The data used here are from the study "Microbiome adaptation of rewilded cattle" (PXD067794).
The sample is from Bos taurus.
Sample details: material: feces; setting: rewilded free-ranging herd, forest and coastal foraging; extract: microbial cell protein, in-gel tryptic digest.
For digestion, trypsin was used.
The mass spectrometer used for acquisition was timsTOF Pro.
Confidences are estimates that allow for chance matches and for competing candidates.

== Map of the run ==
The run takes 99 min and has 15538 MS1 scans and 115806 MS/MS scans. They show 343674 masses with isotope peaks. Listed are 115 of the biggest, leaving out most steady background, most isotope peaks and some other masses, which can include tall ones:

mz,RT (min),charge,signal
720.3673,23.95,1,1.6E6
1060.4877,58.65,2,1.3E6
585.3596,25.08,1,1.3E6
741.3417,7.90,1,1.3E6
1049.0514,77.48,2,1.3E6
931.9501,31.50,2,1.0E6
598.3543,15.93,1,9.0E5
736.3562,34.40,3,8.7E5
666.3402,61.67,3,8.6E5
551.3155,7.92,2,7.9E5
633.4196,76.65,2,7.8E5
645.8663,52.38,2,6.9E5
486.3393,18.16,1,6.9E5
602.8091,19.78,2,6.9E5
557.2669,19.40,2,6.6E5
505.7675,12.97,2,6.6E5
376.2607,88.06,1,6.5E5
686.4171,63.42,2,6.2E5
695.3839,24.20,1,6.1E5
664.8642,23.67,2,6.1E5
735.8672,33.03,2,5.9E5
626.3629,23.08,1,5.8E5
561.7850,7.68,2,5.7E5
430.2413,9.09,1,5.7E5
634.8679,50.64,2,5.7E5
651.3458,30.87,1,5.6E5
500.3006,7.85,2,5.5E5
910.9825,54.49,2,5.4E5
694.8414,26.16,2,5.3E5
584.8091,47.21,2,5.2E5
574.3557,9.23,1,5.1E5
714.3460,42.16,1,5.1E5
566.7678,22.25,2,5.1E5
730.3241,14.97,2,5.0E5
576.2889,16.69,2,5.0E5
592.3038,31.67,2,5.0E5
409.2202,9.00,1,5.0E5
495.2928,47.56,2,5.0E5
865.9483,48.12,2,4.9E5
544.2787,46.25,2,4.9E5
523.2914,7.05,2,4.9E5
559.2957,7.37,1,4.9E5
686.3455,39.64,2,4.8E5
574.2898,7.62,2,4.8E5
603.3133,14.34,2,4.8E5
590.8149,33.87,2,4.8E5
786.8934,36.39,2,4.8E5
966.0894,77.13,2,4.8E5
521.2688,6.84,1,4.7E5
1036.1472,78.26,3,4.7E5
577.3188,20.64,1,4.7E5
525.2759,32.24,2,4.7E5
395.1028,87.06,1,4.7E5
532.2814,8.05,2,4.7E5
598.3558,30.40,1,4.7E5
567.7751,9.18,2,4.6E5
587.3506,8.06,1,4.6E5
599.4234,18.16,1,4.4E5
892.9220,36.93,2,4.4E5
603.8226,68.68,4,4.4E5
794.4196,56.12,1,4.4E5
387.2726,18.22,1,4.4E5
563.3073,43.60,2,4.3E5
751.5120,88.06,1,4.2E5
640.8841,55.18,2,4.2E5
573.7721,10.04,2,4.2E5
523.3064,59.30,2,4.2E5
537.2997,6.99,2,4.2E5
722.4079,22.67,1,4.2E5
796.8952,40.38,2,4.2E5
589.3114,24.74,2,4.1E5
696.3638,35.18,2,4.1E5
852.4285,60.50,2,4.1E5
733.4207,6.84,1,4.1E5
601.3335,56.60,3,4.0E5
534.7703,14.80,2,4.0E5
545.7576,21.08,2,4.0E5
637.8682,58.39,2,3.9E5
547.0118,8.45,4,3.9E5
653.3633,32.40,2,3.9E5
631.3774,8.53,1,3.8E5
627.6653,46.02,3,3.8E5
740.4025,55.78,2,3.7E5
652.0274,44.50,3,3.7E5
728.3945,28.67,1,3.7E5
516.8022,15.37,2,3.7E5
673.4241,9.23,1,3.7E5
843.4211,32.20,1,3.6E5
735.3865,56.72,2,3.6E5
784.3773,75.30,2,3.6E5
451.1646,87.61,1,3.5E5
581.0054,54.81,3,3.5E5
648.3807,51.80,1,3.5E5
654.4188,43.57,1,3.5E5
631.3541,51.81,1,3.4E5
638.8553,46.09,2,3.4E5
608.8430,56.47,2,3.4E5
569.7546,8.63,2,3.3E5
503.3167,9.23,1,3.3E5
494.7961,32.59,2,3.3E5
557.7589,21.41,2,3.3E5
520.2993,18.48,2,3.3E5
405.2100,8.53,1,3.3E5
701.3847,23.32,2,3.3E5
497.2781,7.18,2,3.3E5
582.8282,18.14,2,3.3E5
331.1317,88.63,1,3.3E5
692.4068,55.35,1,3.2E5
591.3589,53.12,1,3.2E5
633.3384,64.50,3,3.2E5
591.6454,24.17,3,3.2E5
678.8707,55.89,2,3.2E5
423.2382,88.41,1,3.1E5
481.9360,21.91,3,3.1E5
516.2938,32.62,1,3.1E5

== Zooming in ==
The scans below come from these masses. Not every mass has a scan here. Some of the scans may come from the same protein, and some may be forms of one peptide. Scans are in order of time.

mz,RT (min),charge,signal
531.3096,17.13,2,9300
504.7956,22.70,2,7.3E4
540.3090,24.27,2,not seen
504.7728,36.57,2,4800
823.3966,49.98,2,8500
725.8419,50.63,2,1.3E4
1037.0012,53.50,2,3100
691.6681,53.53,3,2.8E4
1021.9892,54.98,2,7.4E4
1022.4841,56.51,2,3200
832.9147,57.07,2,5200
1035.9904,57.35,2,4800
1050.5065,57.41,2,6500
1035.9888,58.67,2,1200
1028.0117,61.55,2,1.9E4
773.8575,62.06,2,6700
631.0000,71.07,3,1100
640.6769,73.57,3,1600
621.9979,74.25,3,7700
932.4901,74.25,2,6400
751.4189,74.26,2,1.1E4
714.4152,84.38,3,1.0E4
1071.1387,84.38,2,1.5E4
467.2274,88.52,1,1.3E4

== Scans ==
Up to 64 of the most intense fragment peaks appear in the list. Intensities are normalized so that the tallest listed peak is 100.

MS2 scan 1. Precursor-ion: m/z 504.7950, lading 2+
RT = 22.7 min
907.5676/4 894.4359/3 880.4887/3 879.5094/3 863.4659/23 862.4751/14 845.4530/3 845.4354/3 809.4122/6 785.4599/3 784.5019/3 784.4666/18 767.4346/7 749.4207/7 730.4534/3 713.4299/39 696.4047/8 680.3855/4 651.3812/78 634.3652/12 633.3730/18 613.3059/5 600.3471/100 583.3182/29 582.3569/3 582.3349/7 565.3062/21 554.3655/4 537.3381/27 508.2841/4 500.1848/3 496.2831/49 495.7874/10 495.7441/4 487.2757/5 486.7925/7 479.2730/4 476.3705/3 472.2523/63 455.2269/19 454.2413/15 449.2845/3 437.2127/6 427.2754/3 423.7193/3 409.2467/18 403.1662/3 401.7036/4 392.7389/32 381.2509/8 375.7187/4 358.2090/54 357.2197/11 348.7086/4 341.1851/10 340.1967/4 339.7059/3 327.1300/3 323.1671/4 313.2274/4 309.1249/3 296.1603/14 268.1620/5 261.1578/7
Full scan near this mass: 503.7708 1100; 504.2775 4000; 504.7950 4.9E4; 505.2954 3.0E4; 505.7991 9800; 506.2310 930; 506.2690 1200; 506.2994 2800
Ranked matches:
  (-17.03)-QLALKNPNK (prob. 0.99)
Protein: Serpin A3-1 (SERPINA3-1, Q9TTE1) (or a close relative)
Fragment assignments:
261.1578: y2
358.2090: y3
472.2523: y4
600.3471: y5
713.4299: y6
357.2197: y6(2+)
784.4666: y7
392.7389: y7(2+)
449.2845: y8(2+)
296.1603: b3
409.2467: b4
537.3381: b5
651.3812: b6
862.4751: b8
340.1967: y3-H2O
341.1851: y3-NH3
454.2413: y4-H2O
455.2269: y4-NH3
583.3182: y5-NH3
696.4047: y6-NH3
348.7086: y6-NH3(2+)
767.4346: y7-NH3
633.3730: b6-H2O
634.3652: b6-NH3
845.4530: b8-NH3
268.1620: a3
381.2509: a4
495.7874: precursor-H2O(2+)
496.2831: precursor-NH3(2+)

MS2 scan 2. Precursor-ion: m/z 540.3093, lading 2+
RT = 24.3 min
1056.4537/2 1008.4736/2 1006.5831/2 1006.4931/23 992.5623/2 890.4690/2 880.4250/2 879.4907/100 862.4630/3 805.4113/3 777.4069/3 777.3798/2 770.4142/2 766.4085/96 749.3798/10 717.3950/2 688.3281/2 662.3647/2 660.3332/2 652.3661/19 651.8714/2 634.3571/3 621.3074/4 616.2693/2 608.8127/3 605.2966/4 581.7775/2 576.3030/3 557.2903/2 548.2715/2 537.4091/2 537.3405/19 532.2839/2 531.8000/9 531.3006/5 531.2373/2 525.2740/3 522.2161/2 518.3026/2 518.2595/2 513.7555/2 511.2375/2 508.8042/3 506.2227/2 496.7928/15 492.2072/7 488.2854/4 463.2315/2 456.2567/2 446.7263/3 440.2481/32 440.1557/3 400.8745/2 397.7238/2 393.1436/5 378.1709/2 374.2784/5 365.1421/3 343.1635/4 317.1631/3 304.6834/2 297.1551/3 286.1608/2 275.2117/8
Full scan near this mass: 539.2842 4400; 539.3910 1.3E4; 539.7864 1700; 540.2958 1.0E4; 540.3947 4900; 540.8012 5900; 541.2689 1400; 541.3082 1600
Ranked matches:
  SLINDYVKK (prob. 0.99)
Protein: a variant or close relative of Serpin A3-1 (SERPINA3-1, Q9TTE1)
Fragment assignments:
275.2117: y2
374.2784: y3
537.3405: y4
652.3661: y5
766.4085: y6
879.4907: y7
440.2481: y7(2+)
992.5623: y8
496.7928: y8(2+)
805.4113: b7
634.3571: y5-H2O
749.3798: y6-NH3
862.4630: y7-NH3
488.2854: y8-NH3(2+)
525.2740: b5-H2O
688.3281: b6-H2O
531.3006: precursor-H2O(2+)
531.8000: precursor-NH3(2+)
343.1635: int IND
393.1436: int NDY
492.2072: int NDYV
506.2227: int INDY

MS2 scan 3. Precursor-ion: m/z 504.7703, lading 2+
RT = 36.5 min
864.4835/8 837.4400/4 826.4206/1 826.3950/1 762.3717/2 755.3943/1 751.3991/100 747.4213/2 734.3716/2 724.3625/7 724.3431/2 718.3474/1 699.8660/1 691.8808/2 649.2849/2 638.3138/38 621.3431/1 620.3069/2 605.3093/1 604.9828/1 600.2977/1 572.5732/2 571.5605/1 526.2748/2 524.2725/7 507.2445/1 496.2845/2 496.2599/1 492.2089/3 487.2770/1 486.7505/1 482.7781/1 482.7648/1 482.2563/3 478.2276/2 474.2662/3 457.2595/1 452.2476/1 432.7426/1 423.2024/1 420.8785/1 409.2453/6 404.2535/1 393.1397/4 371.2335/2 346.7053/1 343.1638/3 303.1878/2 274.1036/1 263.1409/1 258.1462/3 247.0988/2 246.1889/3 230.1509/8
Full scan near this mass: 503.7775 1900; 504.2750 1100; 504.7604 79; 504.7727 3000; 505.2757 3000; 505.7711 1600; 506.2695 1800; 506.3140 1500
Ranked matches:
  (+57.02)-SLINDYVK (prob. 0.85)
Protein: Serpin A3-1 (SERPINA3-1, Q9TTE1) (or a close relative)
Fragment assignments:
409.2453: y3
524.2725: y4
638.3138: y5
751.3991: y6
864.4835: y7
432.7426: y7(2+)
258.1462: b2
371.2335: b3
600.2977: b5
507.2445: y4-NH3
620.3069: y5-H2O
734.3716: y6-NH3
230.1509: a2
496.2599: precursor-NH3(2+)
263.1409: int YV
343.1638: int IND
393.1397: int NDY
492.2089: int NDYV

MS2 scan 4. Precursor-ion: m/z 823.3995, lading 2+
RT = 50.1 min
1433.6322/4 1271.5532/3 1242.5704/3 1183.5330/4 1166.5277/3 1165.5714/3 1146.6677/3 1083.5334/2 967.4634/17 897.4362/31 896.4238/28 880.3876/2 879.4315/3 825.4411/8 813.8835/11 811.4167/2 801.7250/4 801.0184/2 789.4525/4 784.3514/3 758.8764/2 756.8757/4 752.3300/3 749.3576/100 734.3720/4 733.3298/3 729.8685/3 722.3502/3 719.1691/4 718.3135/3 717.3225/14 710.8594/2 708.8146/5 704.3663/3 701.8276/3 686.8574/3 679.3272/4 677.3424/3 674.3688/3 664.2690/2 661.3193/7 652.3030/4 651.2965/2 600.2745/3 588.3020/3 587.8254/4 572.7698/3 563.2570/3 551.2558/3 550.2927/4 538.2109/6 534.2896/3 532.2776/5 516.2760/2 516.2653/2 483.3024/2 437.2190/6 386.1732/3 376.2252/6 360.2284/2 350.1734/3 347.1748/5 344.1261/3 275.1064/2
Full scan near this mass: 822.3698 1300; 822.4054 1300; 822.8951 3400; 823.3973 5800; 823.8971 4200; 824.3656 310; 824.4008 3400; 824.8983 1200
Ranked matches:
  VLYSSEAFPTNFRD (prob. 0.99)
Protein: Serpin A3-1 (SERPINA3-1, Q9TTE1) (or a close relative)
Fragment assignments:
437.2190: y3
551.2558: y4
652.3030: y5
749.3576: y6
896.4238: y7
967.4634: y8
1183.5330: y10
1433.6322: y12
717.3225: y12(2+)
376.2252: b3
550.2927: b5
679.3272: b6
897.4362: b8
756.8757: b13(2+)
1166.5277: y10-NH3
708.8146: y12-NH3(2+)
532.2776: b5-H2O
661.3193: b6-H2O
879.4315: b8-H2O

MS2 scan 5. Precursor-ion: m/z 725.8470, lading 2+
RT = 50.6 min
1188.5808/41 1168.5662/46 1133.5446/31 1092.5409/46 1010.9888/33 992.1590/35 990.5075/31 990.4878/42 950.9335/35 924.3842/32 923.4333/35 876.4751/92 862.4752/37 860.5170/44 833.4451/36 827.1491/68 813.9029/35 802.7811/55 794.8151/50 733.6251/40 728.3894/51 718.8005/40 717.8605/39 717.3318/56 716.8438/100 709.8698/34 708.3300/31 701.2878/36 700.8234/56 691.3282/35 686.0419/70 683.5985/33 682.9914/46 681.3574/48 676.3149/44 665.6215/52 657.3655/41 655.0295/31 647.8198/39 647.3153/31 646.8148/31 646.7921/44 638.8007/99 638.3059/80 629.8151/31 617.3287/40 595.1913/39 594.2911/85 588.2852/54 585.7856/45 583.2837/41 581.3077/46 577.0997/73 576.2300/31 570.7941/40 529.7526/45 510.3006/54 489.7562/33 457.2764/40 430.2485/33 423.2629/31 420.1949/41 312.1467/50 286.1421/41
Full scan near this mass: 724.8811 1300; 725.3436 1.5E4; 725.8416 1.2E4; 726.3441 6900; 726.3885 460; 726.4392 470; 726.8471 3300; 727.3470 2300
Ranked matches:
  ASSNTDFAFSLYK (prob. 0.99)
Protein: Serpin A3-1 (SERPINA3-1, Q9TTE1) (or a close relative)
Fragment assignments:
423.2629: y3
510.3006: y4
657.3655: y5
990.5075: y8
646.8148: y11(2+)
576.2300: b6
594.2911: y10-H2O(2+)
638.3059: y11-NH3(2+)
924.3842: b9-NH3
716.8438: precursor-H2O(2+)
717.3318: precursor-NH3(2+)
647.3153: y11(2+) 13C
647.8198: y11(2+) 13C2

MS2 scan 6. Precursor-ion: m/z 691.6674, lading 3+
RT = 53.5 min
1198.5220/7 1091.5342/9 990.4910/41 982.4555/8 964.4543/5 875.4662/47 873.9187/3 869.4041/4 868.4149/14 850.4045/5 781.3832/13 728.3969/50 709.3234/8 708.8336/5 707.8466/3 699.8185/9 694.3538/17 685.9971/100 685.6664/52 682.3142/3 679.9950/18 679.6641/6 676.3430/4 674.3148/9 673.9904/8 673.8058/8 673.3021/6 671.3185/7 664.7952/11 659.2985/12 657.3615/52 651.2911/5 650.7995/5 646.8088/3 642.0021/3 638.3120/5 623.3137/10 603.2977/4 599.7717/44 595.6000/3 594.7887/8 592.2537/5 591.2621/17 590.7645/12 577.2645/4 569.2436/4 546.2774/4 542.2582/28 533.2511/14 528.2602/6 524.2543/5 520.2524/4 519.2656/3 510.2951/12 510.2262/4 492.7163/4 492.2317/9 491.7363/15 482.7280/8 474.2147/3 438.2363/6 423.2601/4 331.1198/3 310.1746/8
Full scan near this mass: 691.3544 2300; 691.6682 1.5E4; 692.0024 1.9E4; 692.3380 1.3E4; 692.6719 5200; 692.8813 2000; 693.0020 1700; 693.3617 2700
Against scan 5, the neutral mass is about 622.30 Da heavier. Shared peaks include that scan's y3, y4, y5, y8 and y11(2+). Moved by the same mass: that scan's b6 to 1198.5220 (b12 here).
Ranked matches:
  VDGHTLASSNTDFAFSLYK (prob. 0.99)
Protein: Serpin A3-1 (SERPINA3-1, Q9TTE1) (or a close relative)
Fragment assignments:
310.1746: y2
423.2601: y3
510.2951: y4
657.3615: y5
728.3969: y6
875.4662: y7
438.2363: y7(2+)
990.4910: y8
1091.5342: y9
546.2774: y9(2+)
603.2977: y10(2+)
646.8088: y11(2+)
510.2262: b5
623.3137: b6
694.3538: b7
781.3832: b8
868.4149: b9
982.4555: b10
491.7363: b10(2+)
542.2582: b11(2+)
1198.5220: b12
599.7717: b12(2+)
673.3021: b13(2+)
708.8336: b14(2+)
594.7887: y10-NH3(2+)
676.3430: b7-H2O
850.4045: b9-H2O
964.4543: b10-H2O
482.7280: b10-H2O(2+)
533.2511: b11-H2O(2+)
590.7645: b12-H2O(2+)
591.2621: b12-NH3(2+)
664.7952: b13-NH3(2+)
699.8185: b14-H2O(2+)
873.9187: b17-NH3(2+)
685.6664: precursor-H2O(3+)
685.9971: precursor-NH3(3+)
673.8058: b13(2+) 13C

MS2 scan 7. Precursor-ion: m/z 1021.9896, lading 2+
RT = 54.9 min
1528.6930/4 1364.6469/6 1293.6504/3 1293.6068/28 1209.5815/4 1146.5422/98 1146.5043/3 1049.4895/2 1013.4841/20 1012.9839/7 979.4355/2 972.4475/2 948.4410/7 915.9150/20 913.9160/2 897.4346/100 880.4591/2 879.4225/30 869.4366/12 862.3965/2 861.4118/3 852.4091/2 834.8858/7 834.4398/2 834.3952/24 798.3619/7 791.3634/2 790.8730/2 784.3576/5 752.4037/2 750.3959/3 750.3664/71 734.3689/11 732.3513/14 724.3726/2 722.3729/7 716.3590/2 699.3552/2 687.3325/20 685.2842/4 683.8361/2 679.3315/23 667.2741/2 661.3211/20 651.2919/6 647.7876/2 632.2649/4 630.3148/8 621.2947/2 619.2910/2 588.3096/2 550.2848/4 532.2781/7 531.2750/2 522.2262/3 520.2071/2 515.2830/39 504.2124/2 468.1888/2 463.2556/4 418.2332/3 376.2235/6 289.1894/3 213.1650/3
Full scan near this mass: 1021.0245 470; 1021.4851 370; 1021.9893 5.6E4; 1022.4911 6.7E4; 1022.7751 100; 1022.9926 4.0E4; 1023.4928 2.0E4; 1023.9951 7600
Ranked matches:
  VLYSSEAFPTNFGDPEAAK (prob. 0.99)
Protein: a variant or close relative of Serpin A3-1 (SERPINA3-1, Q9TTE1)
Fragment assignments:
289.1894: y3
418.2332: y4
515.2830: y5
630.3148: y6
687.3325: y7
834.3952: y8
948.4410: y9
1049.4895: y10
1146.5422: y11
1293.6068: y12
1364.6469: y13
790.8730: y15(2+)
915.9150: y17(2+)
972.4475: y18(2+)
376.2235: b3
463.2556: b4
550.2848: b5
679.3315: b6
750.3664: b7
897.4346: b8
1209.5815: b11
1528.6930: b14
532.2781: b5-H2O
661.3211: b6-H2O
732.3513: b7-H2O
879.4225: b8-H2O
722.3729: a7
869.4366: a8
1012.9839: precursor-H2O(2+)
1013.4841: precursor-NH3(2+)
632.2649: int PTNFGD

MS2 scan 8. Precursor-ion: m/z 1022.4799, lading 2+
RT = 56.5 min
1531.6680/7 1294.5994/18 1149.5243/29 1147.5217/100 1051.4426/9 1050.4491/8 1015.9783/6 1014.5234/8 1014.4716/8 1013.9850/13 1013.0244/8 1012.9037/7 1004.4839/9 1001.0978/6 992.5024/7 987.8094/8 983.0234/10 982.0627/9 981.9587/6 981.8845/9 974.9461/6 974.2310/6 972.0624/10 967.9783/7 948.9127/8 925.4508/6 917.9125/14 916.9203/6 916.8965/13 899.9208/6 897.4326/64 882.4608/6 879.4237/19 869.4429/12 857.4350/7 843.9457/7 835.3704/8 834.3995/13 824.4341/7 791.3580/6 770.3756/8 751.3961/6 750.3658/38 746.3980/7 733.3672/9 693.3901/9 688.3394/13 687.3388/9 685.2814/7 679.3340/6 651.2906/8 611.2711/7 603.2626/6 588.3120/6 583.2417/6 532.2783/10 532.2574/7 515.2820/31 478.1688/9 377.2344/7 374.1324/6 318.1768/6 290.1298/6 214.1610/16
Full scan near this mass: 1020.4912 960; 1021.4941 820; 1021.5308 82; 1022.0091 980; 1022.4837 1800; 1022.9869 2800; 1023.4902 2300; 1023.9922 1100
Compared with scan 7, this peptide measures about 0.98 Da heavier. Recurring here: that scan's b6, b7, b8, y5, y7 and y8. Shifted by that mass, divided by the ion's charge: scan 7's y11 to 1147.5217, y12 to 1294.5994, y15(2+) to 791.3580.
Ranked matches:
  VLYSSEAFPTN(+0.98)FGDPEAAK (prob. 0.85)
Protein: a variant or close relative of Serpin A3-1 (SERPINA3-1, Q9TTE1)
Fragment assignments:
515.2820: y5
687.3388: y7
834.3995: y8
1147.5217: y11
1294.5994: y12
791.3580: y15(2+)
679.3340: b6
750.3658: b7
897.4326: b8
532.2783: b5-H2O
879.4237: b8-H2O
869.4429: a8
1013.9850: precursor-NH3(2+)

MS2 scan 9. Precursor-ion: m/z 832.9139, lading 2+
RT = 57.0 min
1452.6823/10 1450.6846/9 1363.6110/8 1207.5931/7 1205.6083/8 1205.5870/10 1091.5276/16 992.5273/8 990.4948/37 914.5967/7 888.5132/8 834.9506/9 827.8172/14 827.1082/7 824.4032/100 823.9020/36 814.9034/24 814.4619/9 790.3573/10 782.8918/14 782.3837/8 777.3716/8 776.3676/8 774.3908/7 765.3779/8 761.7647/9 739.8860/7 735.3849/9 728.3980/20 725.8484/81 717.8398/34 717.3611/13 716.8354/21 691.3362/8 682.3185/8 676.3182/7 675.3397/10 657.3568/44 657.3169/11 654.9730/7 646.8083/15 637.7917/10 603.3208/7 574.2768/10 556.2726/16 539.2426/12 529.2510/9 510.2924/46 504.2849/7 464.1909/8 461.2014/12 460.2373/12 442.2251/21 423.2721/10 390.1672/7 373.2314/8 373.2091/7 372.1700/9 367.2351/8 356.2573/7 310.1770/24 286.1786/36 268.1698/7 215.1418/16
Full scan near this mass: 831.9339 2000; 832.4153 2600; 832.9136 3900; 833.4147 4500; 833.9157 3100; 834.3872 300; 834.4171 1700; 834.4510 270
Relative to scan 5, the neutral mass is about 214.13 Da heavier. The peaks in common include scan 5's y4, y5, y8 and y11(2+). Shifted by that mass: scan 5's b6 to 790.3573 (b8 here).
Ranked matches:
  TLASSNTDFAFSLYK (prob. 0.99)
Protein: Serpin A3-1 (SERPINA3-1, Q9TTE1) (or a close relative)
Fragment assignments:
310.1770: y2
510.2924: y4
657.3568: y5
728.3980: y6
990.4948: y8
1091.5276: y9
1205.5870: y10
646.8083: y11(2+)
1450.6846: y13
725.8484: y13(2+)
782.3837: y14(2+)
215.1418: b2
286.1786: b3
373.2091: b4
460.2373: b5
574.2768: b6
675.3397: b7
790.3573: b8
716.8354: y13-H2O(2+)
268.1698: b3-H2O
442.2251: b5-H2O
556.2726: b6-H2O
657.3169: b7-H2O
823.9020: precursor-H2O(2+)
824.4032: precursor-NH3(2+)
782.8918: y14(2+) 13C

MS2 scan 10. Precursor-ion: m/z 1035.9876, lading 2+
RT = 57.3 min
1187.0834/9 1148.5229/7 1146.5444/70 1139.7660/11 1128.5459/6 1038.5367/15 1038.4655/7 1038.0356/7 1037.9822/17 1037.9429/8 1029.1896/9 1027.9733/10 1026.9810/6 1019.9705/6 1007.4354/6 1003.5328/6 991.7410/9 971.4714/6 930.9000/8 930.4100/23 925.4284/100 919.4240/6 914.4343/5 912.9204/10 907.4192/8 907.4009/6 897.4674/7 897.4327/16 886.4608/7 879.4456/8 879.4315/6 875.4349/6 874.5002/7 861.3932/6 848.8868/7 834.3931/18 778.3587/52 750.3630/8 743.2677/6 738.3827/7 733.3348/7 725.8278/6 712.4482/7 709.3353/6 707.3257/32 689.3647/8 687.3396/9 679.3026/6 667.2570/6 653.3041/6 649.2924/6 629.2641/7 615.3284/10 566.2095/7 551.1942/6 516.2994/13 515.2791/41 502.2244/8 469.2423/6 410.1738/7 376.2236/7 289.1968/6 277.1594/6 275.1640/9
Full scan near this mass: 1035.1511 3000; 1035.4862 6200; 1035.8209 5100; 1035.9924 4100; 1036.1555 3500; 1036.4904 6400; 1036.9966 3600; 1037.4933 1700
Ranked matches:
  VLYS(+27.99)SEAFPTNFGDPEAAK (prob. 0.15)
  VLYSS(+27.99)EAFPTNFGDPEAAK (prob. 0.15)
The site of the modification is ambiguous.
Protein: a variant or close relative of Serpin A3-1 (SERPINA3-1, Q9TTE1), if the peptide is right
Fragment assignments (first sequence):
515.2791: y5
687.3396: y7
834.3931: y8
1146.5444: y11
376.2236: b3
707.3257: b6
778.3587: b7
925.4284: b8
1128.5459: y11-H2O
907.4192: b8-H2O
750.3630: a7
897.4327: a8
1026.9810: precursor-H2O(2+)

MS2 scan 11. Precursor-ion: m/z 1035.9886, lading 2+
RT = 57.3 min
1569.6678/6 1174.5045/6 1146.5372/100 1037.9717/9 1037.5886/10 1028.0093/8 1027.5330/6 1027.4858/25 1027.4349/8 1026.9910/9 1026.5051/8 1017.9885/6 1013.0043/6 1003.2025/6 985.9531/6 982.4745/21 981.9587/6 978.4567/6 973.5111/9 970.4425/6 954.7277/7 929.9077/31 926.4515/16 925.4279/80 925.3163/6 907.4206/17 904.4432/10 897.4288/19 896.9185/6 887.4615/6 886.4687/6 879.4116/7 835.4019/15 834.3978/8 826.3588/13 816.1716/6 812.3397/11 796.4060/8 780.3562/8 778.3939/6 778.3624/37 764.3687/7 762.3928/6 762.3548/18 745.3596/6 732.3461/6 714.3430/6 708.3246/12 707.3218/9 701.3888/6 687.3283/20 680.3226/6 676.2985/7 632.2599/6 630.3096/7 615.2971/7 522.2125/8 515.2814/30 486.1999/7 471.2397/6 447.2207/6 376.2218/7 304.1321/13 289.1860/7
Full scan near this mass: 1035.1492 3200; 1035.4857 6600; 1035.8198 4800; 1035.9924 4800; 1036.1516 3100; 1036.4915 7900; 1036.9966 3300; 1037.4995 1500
Ranked matches:
  VLYSS(+27.99)EAFPTNFGDPEAAK (prob. 0.45)
  VLYS(+27.99)SEAFPTNFGDPEAAK (prob. 0.45)
The site of the modification is ambiguous.
Protein: a variant or close relative of Serpin A3-1 (SERPINA3-1, Q9TTE1)
Fragment assignments (first sequence):
289.1860: y3
515.2814: y5
630.3096: y6
687.3283: y7
834.3978: y8
1146.5372: y11
929.9077: y17(2+)
376.2218: b3
707.3218: b6
778.3624: b7
925.4279: b8
907.4206: b8-H2O
897.4288: a8

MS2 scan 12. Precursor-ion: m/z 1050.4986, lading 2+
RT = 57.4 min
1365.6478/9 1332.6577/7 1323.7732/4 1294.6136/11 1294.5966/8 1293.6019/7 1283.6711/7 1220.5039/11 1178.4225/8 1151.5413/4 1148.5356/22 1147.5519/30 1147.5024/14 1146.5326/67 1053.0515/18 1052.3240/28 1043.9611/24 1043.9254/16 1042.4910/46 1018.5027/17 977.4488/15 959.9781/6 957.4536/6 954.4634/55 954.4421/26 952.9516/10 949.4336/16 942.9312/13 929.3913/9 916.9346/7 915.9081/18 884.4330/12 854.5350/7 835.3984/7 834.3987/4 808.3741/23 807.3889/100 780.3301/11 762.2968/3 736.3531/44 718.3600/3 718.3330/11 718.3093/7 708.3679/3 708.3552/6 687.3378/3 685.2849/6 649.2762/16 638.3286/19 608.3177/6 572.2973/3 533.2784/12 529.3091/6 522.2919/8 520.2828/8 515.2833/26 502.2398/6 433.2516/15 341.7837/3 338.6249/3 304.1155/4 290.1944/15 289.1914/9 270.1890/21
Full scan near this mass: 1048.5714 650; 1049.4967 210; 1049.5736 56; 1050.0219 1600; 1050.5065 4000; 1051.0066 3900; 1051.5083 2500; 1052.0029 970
Against scan 7, the neutral mass is about 57.02 Da heavier. Recurring here: that scan's y3, y5, y7, y8, y11, y12 and y17(2+). Moved by the same mass: scan 7's b3 to 433.2516, b4 to 520.2828, b6 to 736.3531, b7 to 807.3889, b8 to 954.4634.
Ranked matches:
  (+57.02)-VLYSSEAFPTNFGDPEAAK (prob. 0.75)
Protein: a variant or close relative of Serpin A3-1 (SERPINA3-1, Q9TTE1), if the peptide is right
Fragment assignments:
289.1914: y3
515.2833: y5
687.3378: y7
834.3987: y8
1146.5326: y11
1293.6019: y12
915.9081: y17(2+)
433.2516: b3
520.2828: b4
736.3531: b6
807.3889: b7
954.4634: b8
718.3330: b6-H2O
708.3552: a6
304.1155: int SSE
1294.5966: y12 13C
1294.6136: y12 13C

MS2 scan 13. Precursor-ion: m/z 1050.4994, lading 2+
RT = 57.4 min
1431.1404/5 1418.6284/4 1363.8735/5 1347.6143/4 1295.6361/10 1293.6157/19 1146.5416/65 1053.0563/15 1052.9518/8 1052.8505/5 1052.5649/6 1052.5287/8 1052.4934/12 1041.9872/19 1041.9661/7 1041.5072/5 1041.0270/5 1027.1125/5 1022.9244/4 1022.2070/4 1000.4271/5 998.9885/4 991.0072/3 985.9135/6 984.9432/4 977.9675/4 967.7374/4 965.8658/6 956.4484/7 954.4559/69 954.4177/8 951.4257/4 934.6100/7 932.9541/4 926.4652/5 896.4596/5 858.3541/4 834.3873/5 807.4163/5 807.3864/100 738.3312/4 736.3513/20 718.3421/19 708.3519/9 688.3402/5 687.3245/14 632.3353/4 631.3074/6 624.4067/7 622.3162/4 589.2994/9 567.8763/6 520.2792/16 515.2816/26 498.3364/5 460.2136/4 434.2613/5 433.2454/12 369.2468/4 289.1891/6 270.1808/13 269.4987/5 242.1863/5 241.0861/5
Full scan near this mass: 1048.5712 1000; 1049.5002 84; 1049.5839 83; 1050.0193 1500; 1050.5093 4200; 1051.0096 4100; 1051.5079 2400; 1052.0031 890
Compared with scan 7, this peptide measures about 57.02 Da heavier. Recurring here: that scan's y3, y5, y7, y8, y11 and y12. Moved by the same mass: that scan's b3 to 433.2454, b4 to 520.2792, b6 to 736.3513, b7 to 807.3864, b8 to 954.4559.
Ranked matches:
  (+57.02)-VLYSSEAFPTNFGDPEAAK (prob. 0.75)
Protein: a variant or close relative of Serpin A3-1 (SERPINA3-1, Q9TTE1), if the peptide is right
Fragment assignments:
289.1891: y3
515.2816: y5
687.3245: y7
834.3873: y8
1146.5416: y11
1293.6157: y12
270.1808: b2
433.2454: b3
520.2792: b4
736.3513: b6
807.3864: b7
954.4559: b8
1347.6143: y13-NH3
589.2994: b5-H2O
718.3421: b6-H2O
242.1863: a2
708.3519: a6
926.4652: a8
1041.5072: precursor-H2O(2+)
1041.9872: precursor-NH3(2+)

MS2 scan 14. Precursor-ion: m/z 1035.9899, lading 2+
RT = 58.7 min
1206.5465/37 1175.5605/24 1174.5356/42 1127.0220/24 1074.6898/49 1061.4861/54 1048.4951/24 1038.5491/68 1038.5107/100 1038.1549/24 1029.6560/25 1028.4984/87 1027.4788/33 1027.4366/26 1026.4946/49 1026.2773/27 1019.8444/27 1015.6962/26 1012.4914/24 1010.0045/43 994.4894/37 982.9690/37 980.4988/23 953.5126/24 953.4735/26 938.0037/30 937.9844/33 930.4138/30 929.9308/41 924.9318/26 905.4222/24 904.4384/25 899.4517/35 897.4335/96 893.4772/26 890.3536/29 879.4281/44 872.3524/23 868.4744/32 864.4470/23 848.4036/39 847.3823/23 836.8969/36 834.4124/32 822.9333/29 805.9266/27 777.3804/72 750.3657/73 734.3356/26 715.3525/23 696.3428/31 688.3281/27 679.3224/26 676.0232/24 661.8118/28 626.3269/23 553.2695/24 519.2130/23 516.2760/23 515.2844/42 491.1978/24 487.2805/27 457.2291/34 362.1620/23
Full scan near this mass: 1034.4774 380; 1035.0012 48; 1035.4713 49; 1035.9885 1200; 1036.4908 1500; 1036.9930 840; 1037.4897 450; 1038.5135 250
Ranked matches:
  VLYSSEAFPT(+27.99)NFGDPEAAK (prob. 0.35)
Protein: a variant or close relative of Serpin A3-1 (SERPINA3-1, Q9TTE1), if the peptide is right
Fragment assignments:
515.2844: y5
834.4124: y8
1174.5356: y11
679.3224: b6
750.3657: b7
897.4335: b8
994.4894: b9
930.4138: y9-H2O
879.4281: b8-H2O
1027.4788: precursor-NH3(2+)

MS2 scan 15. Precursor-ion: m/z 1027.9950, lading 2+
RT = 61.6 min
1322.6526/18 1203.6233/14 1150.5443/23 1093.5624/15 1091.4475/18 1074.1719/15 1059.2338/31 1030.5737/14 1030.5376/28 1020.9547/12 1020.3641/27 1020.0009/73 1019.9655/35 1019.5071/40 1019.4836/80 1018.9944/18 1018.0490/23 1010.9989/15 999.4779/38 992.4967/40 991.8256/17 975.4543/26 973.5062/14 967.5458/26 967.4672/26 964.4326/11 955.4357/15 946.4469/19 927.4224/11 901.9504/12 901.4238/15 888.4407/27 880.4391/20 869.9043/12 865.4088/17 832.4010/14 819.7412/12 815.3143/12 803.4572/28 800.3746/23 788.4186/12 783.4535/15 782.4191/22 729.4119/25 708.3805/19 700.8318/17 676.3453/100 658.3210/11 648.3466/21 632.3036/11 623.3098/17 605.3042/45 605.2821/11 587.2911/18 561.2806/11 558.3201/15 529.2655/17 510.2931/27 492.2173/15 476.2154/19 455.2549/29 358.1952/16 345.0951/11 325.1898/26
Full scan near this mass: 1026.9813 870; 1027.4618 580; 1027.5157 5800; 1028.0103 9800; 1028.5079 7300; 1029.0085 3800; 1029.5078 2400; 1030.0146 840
Ranked matches:
  VD(-18.01)GHTLASSNTDFAFSLYK (prob. 0.20)
  VDGHT(-18.01)LASSNTDFAFSLYK (prob. 0.15)
The site of the modification is ambiguous.
Protein: Serpin A3-1 (SERPINA3-1, Q9TTE1) (or a close relative), if the peptide is right
Fragment assignments (first sequence):
510.2931: y4
901.4238: y16(2+)
492.2173: b5
605.3042: b6
676.3453: b7
964.4326: b10
587.2911: b6-H2O
658.3210: b7-H2O
832.4010: b9-H2O
946.4469: b10-H2O
648.3466: a7
1018.9944: precursor-H2O(2+)
1019.4836: precursor-NH3(2+)

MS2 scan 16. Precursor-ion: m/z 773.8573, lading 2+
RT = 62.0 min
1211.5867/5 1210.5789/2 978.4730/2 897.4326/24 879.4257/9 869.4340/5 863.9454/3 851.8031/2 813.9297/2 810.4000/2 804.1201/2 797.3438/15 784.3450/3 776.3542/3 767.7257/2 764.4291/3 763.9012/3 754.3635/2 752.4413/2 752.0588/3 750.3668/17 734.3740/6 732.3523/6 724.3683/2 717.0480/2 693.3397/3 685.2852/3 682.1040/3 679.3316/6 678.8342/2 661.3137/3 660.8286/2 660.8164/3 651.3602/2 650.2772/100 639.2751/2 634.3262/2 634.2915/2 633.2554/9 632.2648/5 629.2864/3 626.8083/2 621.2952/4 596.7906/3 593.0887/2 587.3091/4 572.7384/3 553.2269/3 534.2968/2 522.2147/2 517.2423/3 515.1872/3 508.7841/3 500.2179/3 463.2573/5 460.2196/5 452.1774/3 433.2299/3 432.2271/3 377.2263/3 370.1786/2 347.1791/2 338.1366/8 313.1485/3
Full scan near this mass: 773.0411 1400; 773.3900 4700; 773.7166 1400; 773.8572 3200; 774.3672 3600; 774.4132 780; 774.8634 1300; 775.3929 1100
Compared with scan 7, the neutral mass is about 496.26 Da lighter. The peaks in common include that scan's b4, b6, b7 and b8. Shifted by that mass: that scan's y8 to 338.1366 (y3 here), y9 to 452.1774 (y4 here), y10 to 553.2269 (y5 here), y11 to 650.2772 (y6 here), y12 to 797.3438 (y7 here).
Ranked matches:
  VLYSSEAFPTNFGD (prob. 0.99)
Protein: a variant or close relative of Serpin A3-1 (SERPINA3-1, Q9TTE1)
Fragment assignments:
338.1366: y3
452.1774: y4
553.2269: y5
650.2772: y6
797.3438: y7
463.2573: b4
679.3316: b6
750.3668: b7
897.4326: b8
632.2648: y6-H2O
633.2554: y6-NH3
661.3137: b6-H2O
732.3523: b7-H2O
879.4257: b8-H2O
313.1485: int PTN
460.2196: int FPTN
517.2423: int PTNFG

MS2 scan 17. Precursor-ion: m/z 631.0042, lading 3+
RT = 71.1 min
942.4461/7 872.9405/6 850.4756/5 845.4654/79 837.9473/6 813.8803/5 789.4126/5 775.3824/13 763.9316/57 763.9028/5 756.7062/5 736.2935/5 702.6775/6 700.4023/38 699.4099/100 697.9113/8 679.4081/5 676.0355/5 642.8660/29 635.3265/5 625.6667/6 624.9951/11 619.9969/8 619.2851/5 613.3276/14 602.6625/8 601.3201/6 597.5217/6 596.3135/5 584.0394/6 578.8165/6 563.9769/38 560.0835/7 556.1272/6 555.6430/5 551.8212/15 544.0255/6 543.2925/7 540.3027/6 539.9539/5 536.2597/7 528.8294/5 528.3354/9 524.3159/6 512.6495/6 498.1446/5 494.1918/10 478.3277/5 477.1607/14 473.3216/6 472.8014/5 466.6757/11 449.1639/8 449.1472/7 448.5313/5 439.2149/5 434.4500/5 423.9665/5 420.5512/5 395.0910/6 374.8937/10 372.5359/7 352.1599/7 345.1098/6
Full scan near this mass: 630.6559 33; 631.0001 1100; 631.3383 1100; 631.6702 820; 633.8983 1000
Ranked matches:
  SNYELNDILS(+27.99)QLGIRK (prob. 0.35)
Protein: Serpin A3-1 (SERPINA3-1, Q9TTE1) (or a close relative), if the peptide is right
Fragment assignments:
473.3216: y4
528.3354: y9(2+)
642.8660: y11(2+)
699.4099: y12(2+)
763.9316: y13(2+)
845.4654: y14(2+)
563.9769: y14(3+)
494.1918: b4
872.9405: b15(2+)
477.1607: b4-NH3
624.9951: precursor-H2O(3+)

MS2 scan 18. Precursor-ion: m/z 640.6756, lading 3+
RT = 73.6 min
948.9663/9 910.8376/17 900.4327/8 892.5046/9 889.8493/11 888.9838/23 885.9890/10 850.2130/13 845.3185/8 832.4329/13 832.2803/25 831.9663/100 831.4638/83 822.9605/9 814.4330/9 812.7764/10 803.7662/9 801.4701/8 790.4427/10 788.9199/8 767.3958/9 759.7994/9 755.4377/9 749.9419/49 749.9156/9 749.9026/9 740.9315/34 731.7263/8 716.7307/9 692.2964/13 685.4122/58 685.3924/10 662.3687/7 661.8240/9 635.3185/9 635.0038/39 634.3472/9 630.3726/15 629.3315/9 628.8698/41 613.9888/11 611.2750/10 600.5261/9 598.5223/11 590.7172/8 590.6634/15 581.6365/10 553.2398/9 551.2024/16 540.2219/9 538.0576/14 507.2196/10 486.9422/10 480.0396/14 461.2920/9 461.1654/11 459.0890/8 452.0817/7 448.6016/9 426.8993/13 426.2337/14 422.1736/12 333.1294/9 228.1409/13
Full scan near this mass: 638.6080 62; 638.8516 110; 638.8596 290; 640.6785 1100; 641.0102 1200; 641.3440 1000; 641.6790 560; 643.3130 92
Ranked matches: unknown

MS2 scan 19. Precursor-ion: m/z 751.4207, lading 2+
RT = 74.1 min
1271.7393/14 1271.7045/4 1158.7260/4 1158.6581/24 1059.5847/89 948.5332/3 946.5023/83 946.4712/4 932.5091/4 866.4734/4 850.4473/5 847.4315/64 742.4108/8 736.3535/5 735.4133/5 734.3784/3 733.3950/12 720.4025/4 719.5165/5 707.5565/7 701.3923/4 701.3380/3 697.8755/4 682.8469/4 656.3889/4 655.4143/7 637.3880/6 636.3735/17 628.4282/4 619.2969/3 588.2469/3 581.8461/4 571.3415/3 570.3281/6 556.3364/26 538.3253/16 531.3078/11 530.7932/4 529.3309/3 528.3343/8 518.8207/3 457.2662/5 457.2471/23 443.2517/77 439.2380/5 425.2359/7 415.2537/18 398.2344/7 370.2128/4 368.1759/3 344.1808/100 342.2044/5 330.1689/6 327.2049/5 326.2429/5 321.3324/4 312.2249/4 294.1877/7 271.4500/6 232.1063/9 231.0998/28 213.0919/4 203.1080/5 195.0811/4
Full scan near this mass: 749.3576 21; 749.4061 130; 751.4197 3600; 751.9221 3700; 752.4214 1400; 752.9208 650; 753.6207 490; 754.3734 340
Ranked matches:
  TELVLVNYIYFK (prob. 0.99)
Protein: Serpin A3-1 (SERPINA3-1, Q9TTE1) (or a close relative)
Fragment assignments:
457.2471: y3
570.3281: y4
733.3950: y5
847.4315: y6
946.5023: y7
1059.5847: y8
1158.6581: y9
1271.7393: y10
636.3735: y10(2+)
231.0998: b2
344.1808: b3
443.2517: b4
556.3364: b5
655.4143: b6
932.5091: b8
425.2359: b4-H2O
538.3253: b5-H2O
637.3880: b6-H2O
415.2537: a4
742.4108: precursor-H2O(2+)
326.2429: int LVL
327.2049: int LVN
342.2044: int ELV

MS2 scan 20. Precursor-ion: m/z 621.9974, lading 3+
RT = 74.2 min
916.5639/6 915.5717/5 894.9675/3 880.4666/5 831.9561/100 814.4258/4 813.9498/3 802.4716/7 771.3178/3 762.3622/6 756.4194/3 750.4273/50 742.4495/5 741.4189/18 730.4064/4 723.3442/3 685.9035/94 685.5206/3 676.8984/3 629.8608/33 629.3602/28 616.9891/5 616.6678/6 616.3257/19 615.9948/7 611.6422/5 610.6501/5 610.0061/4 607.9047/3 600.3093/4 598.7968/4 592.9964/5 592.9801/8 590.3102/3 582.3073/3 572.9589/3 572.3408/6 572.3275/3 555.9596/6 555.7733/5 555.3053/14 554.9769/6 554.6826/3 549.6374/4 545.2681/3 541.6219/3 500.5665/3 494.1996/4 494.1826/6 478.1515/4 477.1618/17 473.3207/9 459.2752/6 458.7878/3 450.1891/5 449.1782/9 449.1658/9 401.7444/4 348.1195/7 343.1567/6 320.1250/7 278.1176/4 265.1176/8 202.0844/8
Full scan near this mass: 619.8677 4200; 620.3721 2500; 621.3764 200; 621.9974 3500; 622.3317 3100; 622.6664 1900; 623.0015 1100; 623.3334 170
Ranked matches:
  SNYELNDILSQ(+0.98)LGIRK (prob. 0.95)
Protein: Serpin A3-1 (SERPINA3-1, Q9TTE1) (or a close relative)
Fragment assignments:
473.3207: y4
802.4716: y7
401.7444: y7(2+)
915.5717: y8
572.3408: y10(2+)
629.3602: y11(2+)
685.9035: y12(2+)
750.4273: y13(2+)
831.9561: y14(2+)
554.9769: y14(3+)
202.0844: b2
494.1826: b4
676.8984: y12-H2O(2+)
741.4189: y13-H2O(2+)
880.4666: y15-NH3(2+)
348.1195: b3-NH3
477.1618: b4-NH3
615.9948: precursor-H2O(3+)
616.3257: precursor-NH3(3+)
629.8608: y11(2+) 13C

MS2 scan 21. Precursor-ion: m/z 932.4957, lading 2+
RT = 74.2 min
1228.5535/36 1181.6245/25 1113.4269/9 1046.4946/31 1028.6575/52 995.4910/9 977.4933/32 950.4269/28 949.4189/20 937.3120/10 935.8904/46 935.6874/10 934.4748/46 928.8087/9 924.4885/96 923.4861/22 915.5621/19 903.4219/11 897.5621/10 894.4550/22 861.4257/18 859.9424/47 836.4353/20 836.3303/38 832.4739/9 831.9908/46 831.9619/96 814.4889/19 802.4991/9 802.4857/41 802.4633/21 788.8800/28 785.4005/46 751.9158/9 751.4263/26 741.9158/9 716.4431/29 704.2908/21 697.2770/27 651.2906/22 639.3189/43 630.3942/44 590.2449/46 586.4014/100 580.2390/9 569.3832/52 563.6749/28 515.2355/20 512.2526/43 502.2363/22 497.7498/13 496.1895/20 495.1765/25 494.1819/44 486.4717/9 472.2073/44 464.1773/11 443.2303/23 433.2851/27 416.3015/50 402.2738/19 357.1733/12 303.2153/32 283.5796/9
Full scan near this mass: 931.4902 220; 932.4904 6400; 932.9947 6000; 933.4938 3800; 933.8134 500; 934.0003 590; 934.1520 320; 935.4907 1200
Same neutral mass as scan 20, in a different charge state and at about the same time. The peaks in common include that scan's b4, y7, y8 and y14(2+).
Ranked matches:
  SNYELNDILSQ(+0.98)LGIRK (prob. 0.98)
Protein: Serpin A3-1 (SERPINA3-1, Q9TTE1) (or a close relative)
Fragment assignments:
303.2153: y2
416.3015: y3
586.4014: y5
802.4857: y7
915.5621: y8
1028.6575: y9
831.9619: y14(2+)
494.1819: b4
836.3303: b7
949.4189: b8
569.3832: y5-NH3
897.5621: y8-H2O
741.9158: y13-NH3(2+)
590.2449: b5-NH3
704.2908: b6-NH3
923.4861: precursor-H2O(2+)
472.2073: int ELND

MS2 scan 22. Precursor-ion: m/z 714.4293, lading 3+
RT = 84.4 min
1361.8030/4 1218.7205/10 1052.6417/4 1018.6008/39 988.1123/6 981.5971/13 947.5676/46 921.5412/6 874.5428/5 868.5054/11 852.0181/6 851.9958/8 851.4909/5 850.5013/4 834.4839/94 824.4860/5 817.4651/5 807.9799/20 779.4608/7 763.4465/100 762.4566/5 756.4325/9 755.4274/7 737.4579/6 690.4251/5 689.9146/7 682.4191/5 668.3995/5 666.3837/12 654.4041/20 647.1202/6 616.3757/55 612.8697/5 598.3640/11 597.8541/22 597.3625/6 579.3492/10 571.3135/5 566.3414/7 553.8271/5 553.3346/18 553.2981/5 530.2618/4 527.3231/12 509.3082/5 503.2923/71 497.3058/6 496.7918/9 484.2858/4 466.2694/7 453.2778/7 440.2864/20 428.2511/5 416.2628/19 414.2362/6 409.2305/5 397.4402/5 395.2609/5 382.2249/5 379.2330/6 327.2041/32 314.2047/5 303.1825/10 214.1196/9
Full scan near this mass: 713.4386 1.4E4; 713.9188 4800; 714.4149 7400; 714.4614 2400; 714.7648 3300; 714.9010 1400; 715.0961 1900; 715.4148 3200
Ranked matches:
  NVILSPLSVSIALAFLSLGAR (prob. 0.99)
Protein: Serpin A3-1 (SERPINA3-1, Q9TTE1) (or a close relative)
Fragment assignments:
303.1825: y3
416.2628: y4
503.2923: y5
616.3757: y6
763.4465: y7
382.2249: y7(2+)
834.4839: y8
947.5676: y9
1018.6008: y10
566.3414: y11(2+)
1218.7205: y12
807.9799: y16(2+)
851.4909: y17(2+)
214.1196: b2
327.2041: b3
440.2864: b4
527.3231: b5
737.4579: b7
824.4860: b8
598.3640: y6-H2O
817.4651: y8-NH3
409.2305: y8-NH3(2+)
509.3082: b5-H2O
1361.8030: b14-NH3
314.2047: int ILS
597.3625: int PLSVSI
851.9958: y17(2+) 13C

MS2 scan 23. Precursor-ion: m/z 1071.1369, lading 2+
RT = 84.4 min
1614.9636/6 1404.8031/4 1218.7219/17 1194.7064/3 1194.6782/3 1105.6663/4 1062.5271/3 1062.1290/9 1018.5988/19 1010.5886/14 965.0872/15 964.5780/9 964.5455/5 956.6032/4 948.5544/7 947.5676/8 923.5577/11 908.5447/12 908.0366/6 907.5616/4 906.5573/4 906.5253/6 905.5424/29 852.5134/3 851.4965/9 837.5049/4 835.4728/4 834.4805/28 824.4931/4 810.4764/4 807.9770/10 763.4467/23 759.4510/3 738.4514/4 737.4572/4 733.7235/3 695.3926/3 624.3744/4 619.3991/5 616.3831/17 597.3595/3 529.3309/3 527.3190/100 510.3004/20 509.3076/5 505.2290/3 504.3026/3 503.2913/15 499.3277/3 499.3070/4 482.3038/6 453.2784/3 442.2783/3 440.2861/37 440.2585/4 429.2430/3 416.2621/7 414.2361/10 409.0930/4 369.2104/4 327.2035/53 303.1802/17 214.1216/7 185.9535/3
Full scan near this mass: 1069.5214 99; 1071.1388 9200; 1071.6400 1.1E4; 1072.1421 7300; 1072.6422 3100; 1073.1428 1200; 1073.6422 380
The same neutral mass as scan 22, in a different charge state and at about the same time. The peaks in common include that scan's y6, y7, y8, y9, y10, y12, y16(2+) and y17(2+).
Ranked matches:
  NVILSPLSVSIALAFLSLGAR (prob. 0.99)
Protein: Serpin A3-1 (SERPINA3-1, Q9TTE1) (or a close relative)
Fragment assignments:
303.1802: y3
416.2621: y4
503.2913: y5
616.3831: y6
763.4467: y7
834.4805: y8
947.5676: y9
1018.5988: y10
1218.7219: y12
1404.8031: y14
759.4510: y15(2+)
1614.9636: y16
807.9770: y16(2+)
851.4965: y17(2+)
908.0366: y18(2+)
964.5780: y19(2+)
214.1216: b2
327.2035: b3
440.2861: b4
527.3190: b5
624.3744: b6
737.4572: b7
824.4931: b8
923.5577: b9
1010.5886: b10
1194.7064: b12
509.3076: b5-H2O
510.3004: b5-NH3
905.5424: b9-H2O
906.5253: b9-NH3
1105.6663: b11-H2O
499.3277: a5
1062.1290: precursor-H2O(2+)
597.3595: int PLSVSI
908.5447: y18(2+) 13C
965.0872: y19(2+) 13C

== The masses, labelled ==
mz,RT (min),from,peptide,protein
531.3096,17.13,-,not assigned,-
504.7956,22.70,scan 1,(-17.03)-QLALKNPNK,SERPINA3-1 (or a close relative)
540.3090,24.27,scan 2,SLINDYVKK,a variant or close relative of SERPINA3-1
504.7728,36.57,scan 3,(+57.02)-SLINDYVK,SERPINA3-1 (or a close relative)
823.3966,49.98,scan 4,VLYSSEAFPTNFRD,SERPINA3-1 (or a close relative)
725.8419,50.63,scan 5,ASSNTDFAFSLYK,SERPINA3-1 (or a close relative)
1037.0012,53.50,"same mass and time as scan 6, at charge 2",VDGHTLASSNTDFAFSLYK,SERPINA3-1 (or a close relative)
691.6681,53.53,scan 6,VDGHTLASSNTDFAFSLYK,SERPINA3-1 (or a close relative)
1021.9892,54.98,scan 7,VLYSSEAFPTNFGDPEAAK,a variant or close relative of SERPINA3-1
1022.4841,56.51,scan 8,VLYSSEAFPTN(+0.98)FGDPEAAK,a variant or close relative of SERPINA3-1
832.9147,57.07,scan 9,TLASSNTDFAFSLYK,SERPINA3-1 (or a close relative)
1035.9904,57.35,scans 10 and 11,VLYSS(+27.99)EAFPTNFGDPEAAK (site uncertain),a variant or close relative of SERPINA3-1
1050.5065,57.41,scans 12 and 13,(+57.02)-VLYSSEAFPTNFGDPEAAK (uncertain),"a variant or close relative of SERPINA3-1, if the peptide is right"
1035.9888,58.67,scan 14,VLYSSEAFPT(+27.99)NFGDPEAAK (only a guess),"a variant or close relative of SERPINA3-1, if the peptide is right"
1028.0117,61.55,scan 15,VD(-18.01)GHTLASSNTDFAFSLYK (only a guess),"SERPINA3-1 (or a close relative), if the peptide is right"
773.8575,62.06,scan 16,VLYSSEAFPTNFGD,a variant or close relative of SERPINA3-1
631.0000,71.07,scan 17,SNYELNDILS(+27.99)QLGIRK (only a guess),"SERPINA3-1 (or a close relative), if the peptide is right"
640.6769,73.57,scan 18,not assigned,-
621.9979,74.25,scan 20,SNYELNDILSQ(+0.98)LGIRK,SERPINA3-1 (or a close relative)
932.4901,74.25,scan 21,SNYELNDILSQ(+0.98)LGIRK,SERPINA3-1 (or a close relative)
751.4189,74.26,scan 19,TELVLVNYIYFK,SERPINA3-1 (or a close relative)
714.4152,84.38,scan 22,NVILSPLSVSIALAFLSLGAR,SERPINA3-1 (or a close relative)
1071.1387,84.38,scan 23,NVILSPLSVSIALAFLSLGAR,SERPINA3-1 (or a close relative)
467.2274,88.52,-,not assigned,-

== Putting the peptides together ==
- Scans 1, 2, 3, 4, 5, 6, 7, 8, 9, 11, 16, 19, 20, 21, 22 and 23: 12 peptides of Serpin A3-1 (SERPINA3-1, Q9TTE1) or of its close relatives. Scans 10, 12, 13, 14, 15 and 17 may belong here too.